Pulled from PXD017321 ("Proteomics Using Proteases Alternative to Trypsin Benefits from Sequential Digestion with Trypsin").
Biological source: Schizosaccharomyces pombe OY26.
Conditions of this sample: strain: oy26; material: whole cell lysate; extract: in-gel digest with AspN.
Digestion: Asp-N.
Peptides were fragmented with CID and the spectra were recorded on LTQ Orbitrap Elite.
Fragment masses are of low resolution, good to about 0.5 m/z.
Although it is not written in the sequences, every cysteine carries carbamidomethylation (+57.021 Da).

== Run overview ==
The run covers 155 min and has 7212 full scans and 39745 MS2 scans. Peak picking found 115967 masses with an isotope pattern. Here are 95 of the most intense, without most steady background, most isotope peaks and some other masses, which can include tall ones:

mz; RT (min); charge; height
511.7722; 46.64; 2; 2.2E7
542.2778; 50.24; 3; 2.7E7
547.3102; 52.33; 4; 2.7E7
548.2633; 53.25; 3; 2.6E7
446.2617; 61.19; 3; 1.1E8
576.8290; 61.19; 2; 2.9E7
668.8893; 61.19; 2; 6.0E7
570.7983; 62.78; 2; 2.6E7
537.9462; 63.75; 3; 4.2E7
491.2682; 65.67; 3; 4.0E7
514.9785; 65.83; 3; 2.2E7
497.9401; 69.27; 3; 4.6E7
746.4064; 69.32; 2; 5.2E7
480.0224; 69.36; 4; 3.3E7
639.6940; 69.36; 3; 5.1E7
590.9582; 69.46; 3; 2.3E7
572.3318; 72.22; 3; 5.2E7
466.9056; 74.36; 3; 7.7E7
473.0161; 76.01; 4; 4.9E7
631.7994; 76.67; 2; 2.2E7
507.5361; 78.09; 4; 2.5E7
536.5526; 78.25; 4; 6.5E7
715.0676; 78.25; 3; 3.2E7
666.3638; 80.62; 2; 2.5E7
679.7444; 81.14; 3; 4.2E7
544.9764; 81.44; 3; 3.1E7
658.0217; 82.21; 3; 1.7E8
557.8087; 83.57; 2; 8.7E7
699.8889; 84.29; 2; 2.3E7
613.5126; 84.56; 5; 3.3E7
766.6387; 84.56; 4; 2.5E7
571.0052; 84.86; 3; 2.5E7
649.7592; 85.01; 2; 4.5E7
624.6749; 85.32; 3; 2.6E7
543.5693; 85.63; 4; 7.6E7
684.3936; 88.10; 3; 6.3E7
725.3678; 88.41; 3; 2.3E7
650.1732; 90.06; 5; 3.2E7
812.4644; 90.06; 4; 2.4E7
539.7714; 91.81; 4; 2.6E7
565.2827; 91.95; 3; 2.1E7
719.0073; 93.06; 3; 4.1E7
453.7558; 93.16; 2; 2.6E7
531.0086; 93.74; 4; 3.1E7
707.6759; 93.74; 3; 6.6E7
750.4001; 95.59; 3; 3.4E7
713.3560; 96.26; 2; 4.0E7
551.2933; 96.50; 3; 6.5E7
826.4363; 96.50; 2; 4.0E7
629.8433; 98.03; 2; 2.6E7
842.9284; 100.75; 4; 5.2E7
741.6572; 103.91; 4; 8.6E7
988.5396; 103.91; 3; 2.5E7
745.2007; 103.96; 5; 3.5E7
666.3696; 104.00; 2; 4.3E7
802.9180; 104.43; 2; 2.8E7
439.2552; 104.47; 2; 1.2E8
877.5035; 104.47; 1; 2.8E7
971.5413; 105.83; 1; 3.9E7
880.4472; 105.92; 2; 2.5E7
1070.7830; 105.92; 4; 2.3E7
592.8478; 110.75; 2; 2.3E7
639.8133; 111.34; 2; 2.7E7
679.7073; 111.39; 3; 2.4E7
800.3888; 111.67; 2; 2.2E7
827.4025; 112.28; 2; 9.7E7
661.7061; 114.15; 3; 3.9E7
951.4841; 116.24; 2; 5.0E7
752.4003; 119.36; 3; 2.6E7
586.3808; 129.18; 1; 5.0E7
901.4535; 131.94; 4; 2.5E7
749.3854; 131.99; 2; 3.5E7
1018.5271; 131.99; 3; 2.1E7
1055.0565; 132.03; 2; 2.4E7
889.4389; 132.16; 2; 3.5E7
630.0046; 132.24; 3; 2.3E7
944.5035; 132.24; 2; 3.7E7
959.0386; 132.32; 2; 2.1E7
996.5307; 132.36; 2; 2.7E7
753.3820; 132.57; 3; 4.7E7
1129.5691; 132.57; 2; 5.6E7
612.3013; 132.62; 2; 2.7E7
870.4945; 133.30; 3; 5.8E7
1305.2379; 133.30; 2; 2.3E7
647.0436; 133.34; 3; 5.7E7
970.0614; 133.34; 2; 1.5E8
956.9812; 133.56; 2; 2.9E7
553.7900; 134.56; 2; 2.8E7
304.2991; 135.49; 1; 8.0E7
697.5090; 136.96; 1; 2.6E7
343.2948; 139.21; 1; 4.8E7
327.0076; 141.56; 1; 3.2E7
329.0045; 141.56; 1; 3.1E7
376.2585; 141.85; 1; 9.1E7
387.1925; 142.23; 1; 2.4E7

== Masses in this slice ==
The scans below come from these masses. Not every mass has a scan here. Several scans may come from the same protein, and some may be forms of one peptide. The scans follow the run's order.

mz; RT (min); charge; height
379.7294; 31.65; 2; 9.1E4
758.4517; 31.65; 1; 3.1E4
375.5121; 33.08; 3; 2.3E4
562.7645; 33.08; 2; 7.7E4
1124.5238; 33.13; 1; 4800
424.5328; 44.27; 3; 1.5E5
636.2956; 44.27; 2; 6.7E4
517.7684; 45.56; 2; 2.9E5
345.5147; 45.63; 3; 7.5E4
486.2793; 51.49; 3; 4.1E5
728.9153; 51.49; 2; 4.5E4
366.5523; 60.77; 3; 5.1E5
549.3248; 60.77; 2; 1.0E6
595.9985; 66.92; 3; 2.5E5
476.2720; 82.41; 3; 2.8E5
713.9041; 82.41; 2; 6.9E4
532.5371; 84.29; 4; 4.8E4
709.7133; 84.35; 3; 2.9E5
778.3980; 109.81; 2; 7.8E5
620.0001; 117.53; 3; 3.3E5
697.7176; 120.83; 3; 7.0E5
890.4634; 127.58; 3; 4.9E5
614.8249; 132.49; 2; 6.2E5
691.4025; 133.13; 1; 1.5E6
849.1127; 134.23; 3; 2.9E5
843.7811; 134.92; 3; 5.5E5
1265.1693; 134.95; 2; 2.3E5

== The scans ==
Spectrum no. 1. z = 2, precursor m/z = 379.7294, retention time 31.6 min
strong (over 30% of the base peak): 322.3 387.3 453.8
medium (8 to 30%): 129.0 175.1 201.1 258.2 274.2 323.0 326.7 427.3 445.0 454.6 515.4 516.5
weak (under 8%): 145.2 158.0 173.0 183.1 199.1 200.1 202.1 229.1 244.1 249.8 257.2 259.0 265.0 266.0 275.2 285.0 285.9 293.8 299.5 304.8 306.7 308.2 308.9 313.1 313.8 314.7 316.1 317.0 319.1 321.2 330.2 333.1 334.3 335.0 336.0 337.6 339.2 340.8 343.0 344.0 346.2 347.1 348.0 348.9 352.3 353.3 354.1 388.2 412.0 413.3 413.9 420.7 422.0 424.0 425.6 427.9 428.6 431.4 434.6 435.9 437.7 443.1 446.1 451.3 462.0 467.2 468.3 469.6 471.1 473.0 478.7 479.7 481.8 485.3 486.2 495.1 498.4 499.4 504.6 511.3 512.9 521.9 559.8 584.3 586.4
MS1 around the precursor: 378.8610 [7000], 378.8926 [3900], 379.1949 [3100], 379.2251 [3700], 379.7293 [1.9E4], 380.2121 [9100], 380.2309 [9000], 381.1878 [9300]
Best match: DGAKLVR
P(correct): 99%
Source protein: 26S proteasome regulatory subunit 6A (tbp1, O14126)
Annotated peaks: b2 = 173.0, y1 = 175.1, y4++ = 258.2, y2 = 274.2, y6++ = 322.3, y3 = 387.3, y3 isotope = 388.2, b5-H2O = 467.2, y4 = 515.4, y5 = 586.4

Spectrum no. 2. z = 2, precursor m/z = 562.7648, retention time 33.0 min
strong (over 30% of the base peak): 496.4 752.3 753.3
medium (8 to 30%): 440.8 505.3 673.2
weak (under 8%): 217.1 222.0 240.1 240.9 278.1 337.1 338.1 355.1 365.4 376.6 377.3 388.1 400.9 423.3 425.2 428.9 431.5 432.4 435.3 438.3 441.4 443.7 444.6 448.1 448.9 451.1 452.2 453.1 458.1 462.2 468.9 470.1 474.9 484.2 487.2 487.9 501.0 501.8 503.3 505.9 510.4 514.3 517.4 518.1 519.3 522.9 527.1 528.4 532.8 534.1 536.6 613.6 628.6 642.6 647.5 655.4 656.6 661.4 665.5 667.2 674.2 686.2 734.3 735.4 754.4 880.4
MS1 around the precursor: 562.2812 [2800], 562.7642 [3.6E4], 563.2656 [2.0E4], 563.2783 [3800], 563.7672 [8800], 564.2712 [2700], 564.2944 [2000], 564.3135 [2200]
Best match: DEKPTERYS
P(correct): 99%
Source protein: 26S proteasome regulatory subunit 6A (tbp1, O14126)
Annotated peaks: b3-H2O = 355.1, y3 = 425.2, y7++ = 440.8, b4-NH3 = 453.1, y8-H2O++ = 496.4, y8++ = 505.3, y5 = 655.4, y6-H2O = 734.3, y6 = 752.3, y6 isotope = 753.3, y7 = 880.4

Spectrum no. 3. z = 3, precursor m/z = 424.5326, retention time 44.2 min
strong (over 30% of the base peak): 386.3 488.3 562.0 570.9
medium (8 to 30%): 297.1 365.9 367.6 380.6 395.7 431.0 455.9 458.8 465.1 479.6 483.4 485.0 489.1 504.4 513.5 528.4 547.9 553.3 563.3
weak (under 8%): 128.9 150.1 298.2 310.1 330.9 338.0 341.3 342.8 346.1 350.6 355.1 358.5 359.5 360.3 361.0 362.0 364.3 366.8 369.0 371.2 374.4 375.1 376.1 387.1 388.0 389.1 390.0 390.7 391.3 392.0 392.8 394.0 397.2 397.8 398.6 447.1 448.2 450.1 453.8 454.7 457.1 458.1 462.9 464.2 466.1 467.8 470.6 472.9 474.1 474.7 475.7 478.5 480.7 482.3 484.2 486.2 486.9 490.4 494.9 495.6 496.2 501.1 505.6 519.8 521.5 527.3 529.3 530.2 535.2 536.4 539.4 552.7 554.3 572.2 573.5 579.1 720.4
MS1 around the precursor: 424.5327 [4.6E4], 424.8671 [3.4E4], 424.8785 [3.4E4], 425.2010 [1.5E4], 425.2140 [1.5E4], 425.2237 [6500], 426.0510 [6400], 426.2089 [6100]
Best match: DTKINHEHFM
P(correct): 99%
Source protein: 26S proteasome regulatory subunit 6A (tbp1, O14126)
Annotated peaks: y1 = 150.1, y2 = 297.1, y9+++ = 386.3, b8++ = 488.3, y8++ = 528.4, b9++ = 562.0, y4 = 563.3

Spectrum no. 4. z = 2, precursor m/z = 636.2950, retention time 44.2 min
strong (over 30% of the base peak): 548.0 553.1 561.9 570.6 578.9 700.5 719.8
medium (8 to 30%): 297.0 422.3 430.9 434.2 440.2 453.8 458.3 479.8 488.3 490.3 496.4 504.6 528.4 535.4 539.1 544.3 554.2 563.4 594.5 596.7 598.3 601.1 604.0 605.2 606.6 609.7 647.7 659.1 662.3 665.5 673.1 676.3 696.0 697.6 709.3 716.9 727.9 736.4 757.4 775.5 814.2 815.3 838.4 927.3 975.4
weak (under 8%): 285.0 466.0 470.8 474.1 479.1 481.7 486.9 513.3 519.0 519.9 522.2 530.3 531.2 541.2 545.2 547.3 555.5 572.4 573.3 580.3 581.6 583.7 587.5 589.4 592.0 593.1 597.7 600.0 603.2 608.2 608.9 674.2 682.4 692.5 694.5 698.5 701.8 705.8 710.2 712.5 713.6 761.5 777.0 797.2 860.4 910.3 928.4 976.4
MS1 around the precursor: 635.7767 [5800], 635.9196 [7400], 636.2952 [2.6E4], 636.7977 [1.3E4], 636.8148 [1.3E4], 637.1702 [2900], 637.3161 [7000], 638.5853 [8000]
The same neutral mass as scan 3, in a different charge state and at about the same time. Shared peaks include that scan's b9++, y2 and y8++.
Best match: DTKINHEHFM
P(correct): 99%
Source protein: 26S proteasome regulatory subunit 6A (tbp1, O14126)
Annotated peaks: y2 = 297.0, y3 = 434.2, b4-H2O = 440.2, b4 = 458.3, y8++ = 528.4, a5 = 544.3, b9++ = 561.9, b5 = 572.4, y9++ = 578.9, y5 = 700.5, b6 = 709.3, b6 isotope = 710.2, y6-NH3 = 797.2, y6 = 814.2, y6 isotope = 815.3, b7 = 838.4, y7 = 927.3, y7 isotope = 928.4, b8 = 975.4, b8 isotope = 976.4

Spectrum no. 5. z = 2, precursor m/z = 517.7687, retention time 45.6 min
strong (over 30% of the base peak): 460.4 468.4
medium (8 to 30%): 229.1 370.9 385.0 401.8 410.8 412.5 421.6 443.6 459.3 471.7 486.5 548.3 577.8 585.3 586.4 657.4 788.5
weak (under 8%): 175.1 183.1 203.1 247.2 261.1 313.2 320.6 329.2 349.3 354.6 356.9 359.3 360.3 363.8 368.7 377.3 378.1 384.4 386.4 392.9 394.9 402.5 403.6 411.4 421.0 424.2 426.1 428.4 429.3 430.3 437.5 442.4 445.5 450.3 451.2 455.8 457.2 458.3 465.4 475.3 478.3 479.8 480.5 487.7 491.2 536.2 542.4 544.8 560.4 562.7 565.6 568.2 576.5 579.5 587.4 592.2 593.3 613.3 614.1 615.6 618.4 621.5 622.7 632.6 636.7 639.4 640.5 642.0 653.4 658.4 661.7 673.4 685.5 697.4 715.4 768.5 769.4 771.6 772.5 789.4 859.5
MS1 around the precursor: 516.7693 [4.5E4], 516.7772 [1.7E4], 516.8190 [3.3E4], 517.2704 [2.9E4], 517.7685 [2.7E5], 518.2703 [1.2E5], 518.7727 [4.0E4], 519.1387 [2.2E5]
Best match: DSRVKAMEV
P(correct): 98%
Source protein: 26S proteasome regulatory subunit 6A (tbp1, O14126)
Annotated peaks: a2 = 175.1, b2 = 203.1, y2-H2O = 229.1, y2 = 247.2, b3 = 359.3, b4 = 458.3, b8++ = 459.3, y8++ = 460.4, b5 = 586.4, b5 isotope = 587.4, b6-H2O = 639.4, b6 = 657.4, b7 = 788.5, b7 isotope = 789.4

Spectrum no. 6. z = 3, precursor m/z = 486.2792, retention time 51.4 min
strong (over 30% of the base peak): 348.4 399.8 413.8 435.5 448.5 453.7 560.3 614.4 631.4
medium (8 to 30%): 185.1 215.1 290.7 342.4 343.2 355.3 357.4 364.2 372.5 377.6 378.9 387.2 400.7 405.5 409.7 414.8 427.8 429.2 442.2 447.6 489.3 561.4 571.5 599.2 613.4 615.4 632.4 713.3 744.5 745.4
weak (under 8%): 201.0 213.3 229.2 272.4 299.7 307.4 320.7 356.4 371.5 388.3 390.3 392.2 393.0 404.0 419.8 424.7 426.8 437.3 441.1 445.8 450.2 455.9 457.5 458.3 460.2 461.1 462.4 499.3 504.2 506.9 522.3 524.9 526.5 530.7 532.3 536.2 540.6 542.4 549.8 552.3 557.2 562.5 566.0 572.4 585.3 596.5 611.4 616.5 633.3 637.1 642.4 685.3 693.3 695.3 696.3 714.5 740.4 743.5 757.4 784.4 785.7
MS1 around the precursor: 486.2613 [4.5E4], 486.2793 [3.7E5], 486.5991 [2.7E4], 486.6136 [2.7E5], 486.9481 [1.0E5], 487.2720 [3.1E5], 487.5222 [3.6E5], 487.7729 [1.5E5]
Best match: DDRVKVIAATNRV
P(correct): 99%
Source protein: 26S proteasome regulatory subunit 6A (tbp1, O14126)
Annotated peaks: b6-H2O++ = 348.4, b6++ or b10+++ = 357.4, b3 = 387.2, b7++ = 413.8, y4 = 489.3, y5 = 560.3, y5 isotope = 561.4, b5 = 614.4, b5 isotope = 615.4, y6 = 631.4, y6 isotope = 632.4, b6 = 713.3, b6 isotope = 714.5, y7 = 744.5, y7 isotope = 745.4

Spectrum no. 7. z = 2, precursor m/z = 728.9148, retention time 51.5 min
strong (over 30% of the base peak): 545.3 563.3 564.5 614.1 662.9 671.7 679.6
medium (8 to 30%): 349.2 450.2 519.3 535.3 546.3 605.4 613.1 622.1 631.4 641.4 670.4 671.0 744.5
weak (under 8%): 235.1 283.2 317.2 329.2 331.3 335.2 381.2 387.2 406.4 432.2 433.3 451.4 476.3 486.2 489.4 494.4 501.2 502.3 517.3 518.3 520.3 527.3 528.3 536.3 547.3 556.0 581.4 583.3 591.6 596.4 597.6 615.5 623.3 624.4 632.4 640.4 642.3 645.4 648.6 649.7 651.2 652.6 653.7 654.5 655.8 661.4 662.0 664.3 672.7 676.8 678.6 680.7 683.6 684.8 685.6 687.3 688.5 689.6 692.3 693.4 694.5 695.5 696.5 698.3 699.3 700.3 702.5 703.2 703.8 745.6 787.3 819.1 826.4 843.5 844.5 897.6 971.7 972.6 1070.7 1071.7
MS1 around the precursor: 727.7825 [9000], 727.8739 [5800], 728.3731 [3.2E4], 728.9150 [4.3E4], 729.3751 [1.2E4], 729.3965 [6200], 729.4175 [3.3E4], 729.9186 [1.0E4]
The same neutral mass as scan 6, in a different charge state and at about the same time. Shared peaks include scan 6's b3, y4, y6 and y7.
Best match: DDRVKVIAATNRV
P(correct): 99%
Source protein: 26S proteasome regulatory subunit 6A (tbp1, O14126)
Annotated peaks: b3 = 387.2, y4 = 489.4, b10++ = 535.3, b5-H2O = 596.4, y11++ or b5 = 614.1, y6 = 631.4, b12++ = 670.4, y12++ = 671.7, y7 = 744.5, y7 isotope = 745.6, y8 = 843.5, y8 isotope = 844.5, b8 = 897.6, y9 = 971.7, y9 isotope = 972.6, y10 = 1070.7, y10 isotope = 1071.7

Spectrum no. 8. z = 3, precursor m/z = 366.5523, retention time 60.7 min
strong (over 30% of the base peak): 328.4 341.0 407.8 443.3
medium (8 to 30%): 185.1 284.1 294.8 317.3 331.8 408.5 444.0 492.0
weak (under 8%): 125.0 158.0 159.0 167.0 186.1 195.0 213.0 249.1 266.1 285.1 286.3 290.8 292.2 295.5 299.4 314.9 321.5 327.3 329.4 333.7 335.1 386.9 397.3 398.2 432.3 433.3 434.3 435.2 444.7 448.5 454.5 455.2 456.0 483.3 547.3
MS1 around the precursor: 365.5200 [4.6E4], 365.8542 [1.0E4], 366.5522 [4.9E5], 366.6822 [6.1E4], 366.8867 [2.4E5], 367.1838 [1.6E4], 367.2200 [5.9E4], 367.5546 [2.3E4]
Best match: DPALLRSGRL
P(correct): 98%
Source protein: 26S proteasome regulatory subunit 6A (tbp1, O14126)
Annotated peaks: a2 = 185.1, b2 = 213.0, b3-H2O = 266.1, b3 = 284.1, y5++ = 294.8, y9+++ = 328.4, b6++ = 333.7, b4 = 397.3, b4 isotope = 398.2, y7++ = 407.8, y4 = 432.3, y8++ = 443.3, y9++ = 492.0

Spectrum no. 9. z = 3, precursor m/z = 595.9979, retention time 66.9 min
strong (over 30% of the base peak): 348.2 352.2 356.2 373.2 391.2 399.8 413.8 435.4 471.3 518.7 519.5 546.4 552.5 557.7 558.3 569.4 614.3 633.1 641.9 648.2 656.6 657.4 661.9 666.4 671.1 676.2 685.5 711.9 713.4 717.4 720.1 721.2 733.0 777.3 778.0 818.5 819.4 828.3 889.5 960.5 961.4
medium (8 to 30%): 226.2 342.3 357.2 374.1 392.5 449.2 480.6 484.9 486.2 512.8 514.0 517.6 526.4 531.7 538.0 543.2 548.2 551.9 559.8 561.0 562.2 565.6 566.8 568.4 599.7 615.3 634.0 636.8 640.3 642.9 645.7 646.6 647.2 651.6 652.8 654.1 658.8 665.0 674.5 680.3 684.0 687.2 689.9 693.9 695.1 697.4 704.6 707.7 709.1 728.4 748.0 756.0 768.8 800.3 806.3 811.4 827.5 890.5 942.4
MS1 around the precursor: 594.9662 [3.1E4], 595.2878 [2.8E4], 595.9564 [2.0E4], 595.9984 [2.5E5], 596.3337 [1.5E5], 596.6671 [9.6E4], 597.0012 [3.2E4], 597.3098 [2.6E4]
Against scan 6, this peptide measures about 329.16 Da heavier. The peaks in common include that scan's b5, b6 and b7++. Moved by the same mass: scan 6's y4 to 818.5 (y7 here), y5 to 889.5 (y8 here), y6 to 960.5 (y9 here).
Best match: DDRVKVIAATNRVDTL
P(correct): 99%
Source protein: 26S proteasome regulatory subunit 6A (tbp1, O14126)
Annotated peaks: y3 = 348.2, b7++ = 413.8, b8++ = 449.2, b9++ = 484.9, b4 = 486.2, b5 = 614.3, b5 isotope = 615.3, b6 = 713.4, y6 = 717.4, b13++ = 720.1, b14++ = 777.3, y7 = 818.5, y7 isotope = 819.4, y8 = 889.5, y8 isotope = 890.5, y9 = 960.5, y9 isotope = 961.4

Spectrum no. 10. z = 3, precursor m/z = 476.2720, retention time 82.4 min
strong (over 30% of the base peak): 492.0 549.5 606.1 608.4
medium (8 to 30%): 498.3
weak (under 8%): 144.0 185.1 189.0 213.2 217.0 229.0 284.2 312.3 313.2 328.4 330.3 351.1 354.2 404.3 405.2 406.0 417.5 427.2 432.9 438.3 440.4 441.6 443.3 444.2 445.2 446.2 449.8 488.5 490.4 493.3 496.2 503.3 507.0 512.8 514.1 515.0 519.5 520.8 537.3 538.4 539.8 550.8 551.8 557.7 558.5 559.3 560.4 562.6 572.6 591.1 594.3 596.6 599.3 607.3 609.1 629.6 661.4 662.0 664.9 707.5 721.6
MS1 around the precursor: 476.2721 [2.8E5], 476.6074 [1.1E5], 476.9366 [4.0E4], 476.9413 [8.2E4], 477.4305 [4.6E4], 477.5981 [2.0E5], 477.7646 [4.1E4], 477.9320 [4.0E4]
Best match: DTLDPALLRSGRL
P(correct): 99%
Source protein: 26S proteasome regulatory subunit 6A (tbp1, O14126)
Annotated peaks: a2 = 189.0, b2 = 217.0, b3-H2O = 312.3, b4 = 445.2, b4 isotope = 446.2, y9++ = 492.0, b9++ = 498.3, y10++ = 549.5, y11++ = 606.1

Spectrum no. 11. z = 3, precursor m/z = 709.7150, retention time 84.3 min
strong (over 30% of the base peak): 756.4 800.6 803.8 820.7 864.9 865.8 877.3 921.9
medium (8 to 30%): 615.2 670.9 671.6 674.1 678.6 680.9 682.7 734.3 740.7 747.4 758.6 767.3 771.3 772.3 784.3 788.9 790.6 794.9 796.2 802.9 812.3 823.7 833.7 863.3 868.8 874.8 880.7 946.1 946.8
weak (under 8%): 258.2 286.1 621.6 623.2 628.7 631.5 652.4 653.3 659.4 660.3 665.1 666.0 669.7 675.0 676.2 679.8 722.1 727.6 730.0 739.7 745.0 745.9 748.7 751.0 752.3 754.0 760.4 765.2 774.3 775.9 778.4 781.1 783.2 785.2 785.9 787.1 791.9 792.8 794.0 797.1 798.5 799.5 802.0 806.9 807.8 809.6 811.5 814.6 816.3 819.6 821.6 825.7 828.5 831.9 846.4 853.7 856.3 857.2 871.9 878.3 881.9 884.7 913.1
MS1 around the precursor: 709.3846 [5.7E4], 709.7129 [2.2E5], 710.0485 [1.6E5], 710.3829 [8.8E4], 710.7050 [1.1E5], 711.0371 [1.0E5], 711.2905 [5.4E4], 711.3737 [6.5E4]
Best match: DGILEVQMRKSKTLQYFA
P(correct): 90%
Source protein: 26S proteasome regulatory subunit 6A (tbp1, O14126)
Annotated peaks: b3 = 286.1, y17+++ = 671.6, y13++ or b14++ = 800.6, y14++ or b15++ = 864.9, y15++ = 921.9, b16++ = 946.1

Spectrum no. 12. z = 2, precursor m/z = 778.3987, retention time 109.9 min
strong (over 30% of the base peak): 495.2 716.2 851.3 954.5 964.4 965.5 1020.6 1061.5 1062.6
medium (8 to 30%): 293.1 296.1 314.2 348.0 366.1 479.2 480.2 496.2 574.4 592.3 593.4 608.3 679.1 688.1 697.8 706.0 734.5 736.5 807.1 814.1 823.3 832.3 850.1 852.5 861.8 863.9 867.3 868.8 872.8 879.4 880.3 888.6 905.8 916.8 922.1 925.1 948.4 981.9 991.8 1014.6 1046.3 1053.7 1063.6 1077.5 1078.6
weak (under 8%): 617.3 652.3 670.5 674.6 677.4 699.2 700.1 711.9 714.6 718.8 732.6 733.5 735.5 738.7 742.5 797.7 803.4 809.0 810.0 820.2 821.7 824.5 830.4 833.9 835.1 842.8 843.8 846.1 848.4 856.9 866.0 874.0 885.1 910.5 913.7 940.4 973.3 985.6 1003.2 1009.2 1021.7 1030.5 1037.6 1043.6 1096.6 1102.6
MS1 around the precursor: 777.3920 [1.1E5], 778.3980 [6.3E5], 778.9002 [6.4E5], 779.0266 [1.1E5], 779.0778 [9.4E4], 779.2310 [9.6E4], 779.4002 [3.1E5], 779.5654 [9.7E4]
Best match: DSYLIIDKLPSEY
P(correct): 99%
Source protein: 26S proteasome regulatory subunit 6A (tbp1, O14126)
Annotated peaks: y2-H2O = 293.1, b3-H2O = 348.0, b3 = 366.1, b4 = 479.2, y4 = 495.2, y4 isotope = 496.2, b5 = 592.3, b5 isotope = 593.4, y5 = 608.3, y6 = 736.5, y7 = 851.3, y7 isotope = 852.5, b8 = 948.4, y8 = 964.4, y8 isotope = 965.5, b9 = 1061.5, b9 isotope = 1062.6, y9 = 1077.5, y9 isotope = 1078.6

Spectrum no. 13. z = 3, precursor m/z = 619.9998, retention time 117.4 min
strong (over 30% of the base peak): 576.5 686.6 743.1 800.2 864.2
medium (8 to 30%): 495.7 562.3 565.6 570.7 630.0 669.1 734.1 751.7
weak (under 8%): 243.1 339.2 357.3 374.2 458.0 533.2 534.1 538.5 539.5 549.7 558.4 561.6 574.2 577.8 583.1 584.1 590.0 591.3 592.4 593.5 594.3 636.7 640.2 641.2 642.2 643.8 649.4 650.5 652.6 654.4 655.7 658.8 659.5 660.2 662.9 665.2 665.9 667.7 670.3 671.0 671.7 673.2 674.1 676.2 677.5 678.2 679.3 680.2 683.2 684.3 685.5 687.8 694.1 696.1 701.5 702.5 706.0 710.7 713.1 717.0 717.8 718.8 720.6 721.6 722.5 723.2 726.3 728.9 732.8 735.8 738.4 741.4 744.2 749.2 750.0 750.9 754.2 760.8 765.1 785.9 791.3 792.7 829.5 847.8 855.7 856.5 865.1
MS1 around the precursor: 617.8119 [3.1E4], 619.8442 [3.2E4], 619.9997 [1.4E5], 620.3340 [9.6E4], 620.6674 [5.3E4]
Best match: DREVQRTMLELLNQL
P(correct): 99%
Source protein: 26S proteasome regulatory subunit 6A (tbp1, O14126)
Annotated peaks: y3 = 374.2, b12+++ = 495.7, b9++ = 565.6, b14+++ = 576.5, b10++ = 630.0, b11++ = 686.6, b12-H2O++ = 734.1, b12++ = 743.1, b13++ = 800.2, b14++ = 864.2

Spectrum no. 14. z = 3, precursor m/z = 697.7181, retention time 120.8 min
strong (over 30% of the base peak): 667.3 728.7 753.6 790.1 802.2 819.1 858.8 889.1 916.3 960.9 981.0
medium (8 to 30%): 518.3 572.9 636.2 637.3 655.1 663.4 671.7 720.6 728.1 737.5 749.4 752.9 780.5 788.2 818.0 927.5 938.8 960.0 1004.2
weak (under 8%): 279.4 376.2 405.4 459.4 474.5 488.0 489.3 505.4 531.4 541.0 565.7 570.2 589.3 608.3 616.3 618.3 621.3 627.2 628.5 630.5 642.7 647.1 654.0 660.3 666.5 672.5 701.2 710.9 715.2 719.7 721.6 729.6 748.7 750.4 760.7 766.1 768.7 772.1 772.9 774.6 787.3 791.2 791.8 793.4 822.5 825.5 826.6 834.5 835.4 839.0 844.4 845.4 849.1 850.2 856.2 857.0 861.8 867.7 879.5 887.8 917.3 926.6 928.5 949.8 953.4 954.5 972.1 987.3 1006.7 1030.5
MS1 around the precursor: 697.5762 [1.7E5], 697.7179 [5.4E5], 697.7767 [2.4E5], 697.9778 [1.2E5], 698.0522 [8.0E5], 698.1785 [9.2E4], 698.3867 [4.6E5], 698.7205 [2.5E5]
Best match: DAFALAKEKSPAIIFIDEL
P(correct): 99%
Source protein: 26S proteasome regulatory subunit 6A (tbp1, O14126)
Annotated peaks: y3 = 376.2, y4 = 489.3, b5 = 518.3, b16+++ = 572.9, b6 = 589.3, y5 = 636.2, y5 isotope = 637.3, b13++ = 671.7, b14++ = 728.7, y6 = 749.4, y6 isotope = 750.4, b15++ = 802.2, b16++ = 858.8, b17++ = 916.3, b18++ = 981.0, y9 = 1030.5

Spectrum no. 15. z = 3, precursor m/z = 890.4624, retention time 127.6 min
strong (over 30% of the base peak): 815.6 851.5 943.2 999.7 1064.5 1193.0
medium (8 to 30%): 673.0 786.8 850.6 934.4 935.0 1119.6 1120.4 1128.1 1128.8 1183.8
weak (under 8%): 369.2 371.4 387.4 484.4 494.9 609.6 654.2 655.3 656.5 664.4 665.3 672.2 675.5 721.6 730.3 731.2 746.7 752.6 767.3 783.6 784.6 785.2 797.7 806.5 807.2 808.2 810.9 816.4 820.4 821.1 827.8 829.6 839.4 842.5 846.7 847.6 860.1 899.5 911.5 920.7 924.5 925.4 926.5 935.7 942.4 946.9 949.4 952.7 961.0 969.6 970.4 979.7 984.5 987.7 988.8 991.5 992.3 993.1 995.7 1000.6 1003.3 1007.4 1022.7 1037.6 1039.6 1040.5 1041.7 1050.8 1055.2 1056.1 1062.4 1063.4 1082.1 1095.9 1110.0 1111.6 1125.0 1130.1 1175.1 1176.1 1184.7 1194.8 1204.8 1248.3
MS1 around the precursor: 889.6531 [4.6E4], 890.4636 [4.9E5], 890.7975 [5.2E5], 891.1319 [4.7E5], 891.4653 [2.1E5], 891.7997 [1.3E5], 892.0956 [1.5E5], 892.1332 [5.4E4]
Best match: DGIEQEILAAGIDELNSRTRLLEN
P(correct): 99%
Source protein: 26S proteasome regulatory subunit 6A (tbp1, O14126)
Annotated peaks: y11++ = 673.0, y13++ = 786.8, y14++ = 815.6, y17-H2O++ or y17-NH3++ = 934.4, y17++ = 943.2, b9 = 969.6, b9 isotope = 970.4, y18++ = 999.7, b10 = 1040.5, y19++ = 1064.5, y20++ = 1128.1, y21-H2O++ = 1183.8, y21++ = 1193.0

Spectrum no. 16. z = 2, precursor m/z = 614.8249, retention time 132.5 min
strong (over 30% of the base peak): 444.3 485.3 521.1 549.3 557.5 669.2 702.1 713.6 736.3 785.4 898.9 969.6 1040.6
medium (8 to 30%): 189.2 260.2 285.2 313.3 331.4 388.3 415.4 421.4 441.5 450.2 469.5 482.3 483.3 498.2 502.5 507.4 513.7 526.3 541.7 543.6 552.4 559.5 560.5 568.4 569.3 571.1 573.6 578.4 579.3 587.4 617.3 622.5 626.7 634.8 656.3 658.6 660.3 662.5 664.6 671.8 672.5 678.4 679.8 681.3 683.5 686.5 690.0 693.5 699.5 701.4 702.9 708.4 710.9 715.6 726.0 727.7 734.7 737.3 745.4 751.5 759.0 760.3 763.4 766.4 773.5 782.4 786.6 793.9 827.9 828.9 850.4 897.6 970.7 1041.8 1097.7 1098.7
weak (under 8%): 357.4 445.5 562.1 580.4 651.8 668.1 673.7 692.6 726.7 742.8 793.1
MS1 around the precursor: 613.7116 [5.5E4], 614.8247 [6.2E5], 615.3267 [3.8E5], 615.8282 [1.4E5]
Best match: DGIEQEILAAGI
P(correct): 99%
Source protein: 26S proteasome regulatory subunit 6A (tbp1, O14126)
Annotated peaks: y2 = 189.2, y3 = 260.2, y4-H2O = 313.3, y4 = 331.4, y5 = 444.3, y5 isotope = 445.5, b5-NH3 = 526.3, y6 = 557.5, y7 = 686.5, b7 = 785.4, b9 = 969.6, b9 isotope = 970.7, b10 = 1040.6, b11 = 1097.7, b11 isotope = 1098.7

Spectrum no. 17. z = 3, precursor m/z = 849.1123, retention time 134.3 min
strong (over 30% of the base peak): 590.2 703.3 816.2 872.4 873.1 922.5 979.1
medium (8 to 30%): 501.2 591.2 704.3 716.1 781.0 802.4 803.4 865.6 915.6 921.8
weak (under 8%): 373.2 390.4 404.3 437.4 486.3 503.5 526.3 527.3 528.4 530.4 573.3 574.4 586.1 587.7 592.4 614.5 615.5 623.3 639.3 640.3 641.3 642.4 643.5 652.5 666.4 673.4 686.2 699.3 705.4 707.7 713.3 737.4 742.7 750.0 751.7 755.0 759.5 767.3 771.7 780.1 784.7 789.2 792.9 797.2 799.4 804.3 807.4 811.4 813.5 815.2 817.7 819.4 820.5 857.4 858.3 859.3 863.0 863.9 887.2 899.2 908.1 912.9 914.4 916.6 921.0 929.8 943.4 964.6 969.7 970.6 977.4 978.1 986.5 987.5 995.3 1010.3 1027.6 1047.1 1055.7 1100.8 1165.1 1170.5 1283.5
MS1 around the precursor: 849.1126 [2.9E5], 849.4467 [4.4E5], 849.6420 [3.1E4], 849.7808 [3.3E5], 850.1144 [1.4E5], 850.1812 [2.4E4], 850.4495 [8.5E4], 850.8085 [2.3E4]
Best match: DIGGLSKQIEELFEAIVLPM[Oxidation]QQA
P(correct): 99%
Source protein: 26S proteasome regulatory subunit 6A (tbp1, O14126)
Annotated peaks: y5 = 590.2, y5 isotope = 591.2, y6 = 703.3, y6 isotope = 704.3, b13++ = 716.1, b8 = 799.4, y7 = 802.4, y7 isotope = 803.4, b15++ = 816.2, b16++ = 872.4, y8 = 915.6, y8 isotope = 916.6, b17++ = 922.5, y9 = 986.5, b11 = 1170.5

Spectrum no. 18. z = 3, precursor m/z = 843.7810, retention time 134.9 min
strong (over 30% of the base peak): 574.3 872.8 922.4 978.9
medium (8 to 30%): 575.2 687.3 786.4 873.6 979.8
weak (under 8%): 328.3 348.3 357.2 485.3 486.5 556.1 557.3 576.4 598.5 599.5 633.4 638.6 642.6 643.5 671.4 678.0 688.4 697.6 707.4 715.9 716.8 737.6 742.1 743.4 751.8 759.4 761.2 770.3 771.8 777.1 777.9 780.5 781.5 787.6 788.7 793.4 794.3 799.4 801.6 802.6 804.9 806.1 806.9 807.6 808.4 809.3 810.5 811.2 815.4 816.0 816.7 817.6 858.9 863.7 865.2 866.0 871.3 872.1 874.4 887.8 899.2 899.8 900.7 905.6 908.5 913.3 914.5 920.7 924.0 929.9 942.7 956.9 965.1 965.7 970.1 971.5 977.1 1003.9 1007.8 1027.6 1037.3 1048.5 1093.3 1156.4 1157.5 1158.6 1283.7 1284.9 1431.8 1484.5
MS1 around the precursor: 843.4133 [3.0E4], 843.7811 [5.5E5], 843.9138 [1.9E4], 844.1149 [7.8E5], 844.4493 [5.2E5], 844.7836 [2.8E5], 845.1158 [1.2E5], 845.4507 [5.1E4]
Compared with scan 17, this peptide measures about 15.99 Da lighter. The peaks in common include scan 17's b13++, b15++, b16++ and b17++. Shifted by that mass: scan 17's y5 to 574.3, y6 to 687.3, y7 to 786.4.
Best match: DIGGLSKQIEELFEAIVLPMQQA
P(correct): 99%
Source protein: 26S proteasome regulatory subunit 6A (tbp1, O14126)
Annotated peaks: y5 = 574.3, y5 isotope = 575.2, b12++ = 642.6, y6 = 687.3, y6 isotope = 688.4, b13++ = 715.9, b14++ = 780.5, y7 = 786.4, y7 isotope = 787.6, b15-H2O++ = 806.9, b15++ = 816.0, b16++ = 872.8, b17++ = 922.4, b18++ = 978.9, b12 = 1283.7, b12 isotope = 1284.9

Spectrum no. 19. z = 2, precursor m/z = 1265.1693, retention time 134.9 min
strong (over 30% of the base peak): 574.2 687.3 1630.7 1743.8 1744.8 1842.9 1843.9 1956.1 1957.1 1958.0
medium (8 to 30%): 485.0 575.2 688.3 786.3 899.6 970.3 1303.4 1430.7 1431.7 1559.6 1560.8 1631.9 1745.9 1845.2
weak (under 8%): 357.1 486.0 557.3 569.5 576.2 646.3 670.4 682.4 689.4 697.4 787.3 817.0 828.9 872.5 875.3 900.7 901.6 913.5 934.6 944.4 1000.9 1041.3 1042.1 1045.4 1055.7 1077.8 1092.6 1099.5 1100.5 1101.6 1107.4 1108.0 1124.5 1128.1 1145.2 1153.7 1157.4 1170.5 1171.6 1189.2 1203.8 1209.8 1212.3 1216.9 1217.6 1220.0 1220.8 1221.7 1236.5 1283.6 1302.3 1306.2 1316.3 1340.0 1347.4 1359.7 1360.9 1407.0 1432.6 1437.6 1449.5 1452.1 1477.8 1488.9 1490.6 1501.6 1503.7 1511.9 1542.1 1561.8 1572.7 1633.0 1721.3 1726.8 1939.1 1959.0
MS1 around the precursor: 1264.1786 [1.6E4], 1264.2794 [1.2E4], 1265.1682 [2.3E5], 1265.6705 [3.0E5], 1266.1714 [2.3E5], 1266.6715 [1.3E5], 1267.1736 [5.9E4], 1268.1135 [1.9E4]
The same neutral mass as scan 18, in a different charge state and at about the same time. Shared peaks include scan 18's b12, y5, y6 and y7.
Best match: DIGGLSKQIEELFEAIVLPMQQA
P(correct): 99%
Source protein: 26S proteasome regulatory subunit 6A (tbp1, O14126)
Annotated peaks: y5 = 574.2, y5 isotope = 575.2, y6 = 687.3, y6 isotope = 688.3, y7 = 786.3, y8 = 899.6, y8 isotope = 900.7, y9 = 970.3, y10 = 1099.5, y10 isotope = 1100.5, b11 = 1170.5, b12 = 1283.6, y12 = 1359.7, b13 = 1430.7, b13 isotope = 1431.7, b14 = 1559.6, b15 = 1630.7, b15 isotope = 1631.9, b16-NH3 = 1726.8, b16 = 1743.8, b16 isotope = 1744.8, b17 = 1842.9, b17 isotope = 1843.9, b18 = 1956.1, b18 isotope = 1957.1

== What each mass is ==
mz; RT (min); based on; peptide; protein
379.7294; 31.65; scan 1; DGAKLVR; tbp1
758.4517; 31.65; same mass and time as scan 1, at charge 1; DGAKLVR; tbp1
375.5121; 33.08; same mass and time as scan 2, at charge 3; DEKPTERYS; tbp1
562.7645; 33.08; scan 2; DEKPTERYS; tbp1
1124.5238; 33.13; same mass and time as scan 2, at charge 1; DEKPTERYS; tbp1
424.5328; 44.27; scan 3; DTKINHEHFM; tbp1
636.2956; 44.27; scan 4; DTKINHEHFM; tbp1
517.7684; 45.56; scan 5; DSRVKAMEV; tbp1
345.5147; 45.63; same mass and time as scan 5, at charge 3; DSRVKAMEV; tbp1
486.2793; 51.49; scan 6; DDRVKVIAATNRV; tbp1
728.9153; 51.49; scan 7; DDRVKVIAATNRV; tbp1
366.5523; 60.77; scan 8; DPALLRSGRL; tbp1
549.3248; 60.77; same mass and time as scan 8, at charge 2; DPALLRSGRL; tbp1
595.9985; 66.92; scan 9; DDRVKVIAATNRVDTL; tbp1
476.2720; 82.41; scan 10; DTLDPALLRSGRL; tbp1
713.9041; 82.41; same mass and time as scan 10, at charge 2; DTLDPALLRSGRL; tbp1
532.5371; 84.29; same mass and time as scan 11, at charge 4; DGILEVQMRKSKTLQYFA; tbp1
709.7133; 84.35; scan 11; DGILEVQMRKSKTLQYFA; tbp1
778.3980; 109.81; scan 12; DSYLIIDKLPSEY; tbp1
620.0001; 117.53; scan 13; DREVQRTMLELLNQL; tbp1
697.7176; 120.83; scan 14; DAFALAKEKSPAIIFIDEL; tbp1
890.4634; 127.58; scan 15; DGIEQEILAAGIDELNSRTRLLEN; tbp1
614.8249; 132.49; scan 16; DGIEQEILAAGI; tbp1
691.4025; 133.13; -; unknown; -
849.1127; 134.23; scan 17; DIGGLSKQIEELFEAIVLPM[Oxidation]QQA; tbp1
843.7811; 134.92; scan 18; DIGGLSKQIEELFEAIVLPMQQA; tbp1
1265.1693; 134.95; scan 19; DIGGLSKQIEELFEAIVLPMQQA; tbp1

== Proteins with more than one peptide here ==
- Scans 1, 2, 3, 4, 5, 6, 7, 8, 9, 10, 11, 12, 13, 14, 15, 16, 17, 18 and 19: 15 peptides of 26S proteasome regulatory subunit 6A (tbp1, O14126). These scans cover residues 25-48, 155-208, 262-287, 302-316, 322-347 and 411-438 of its 438 residues.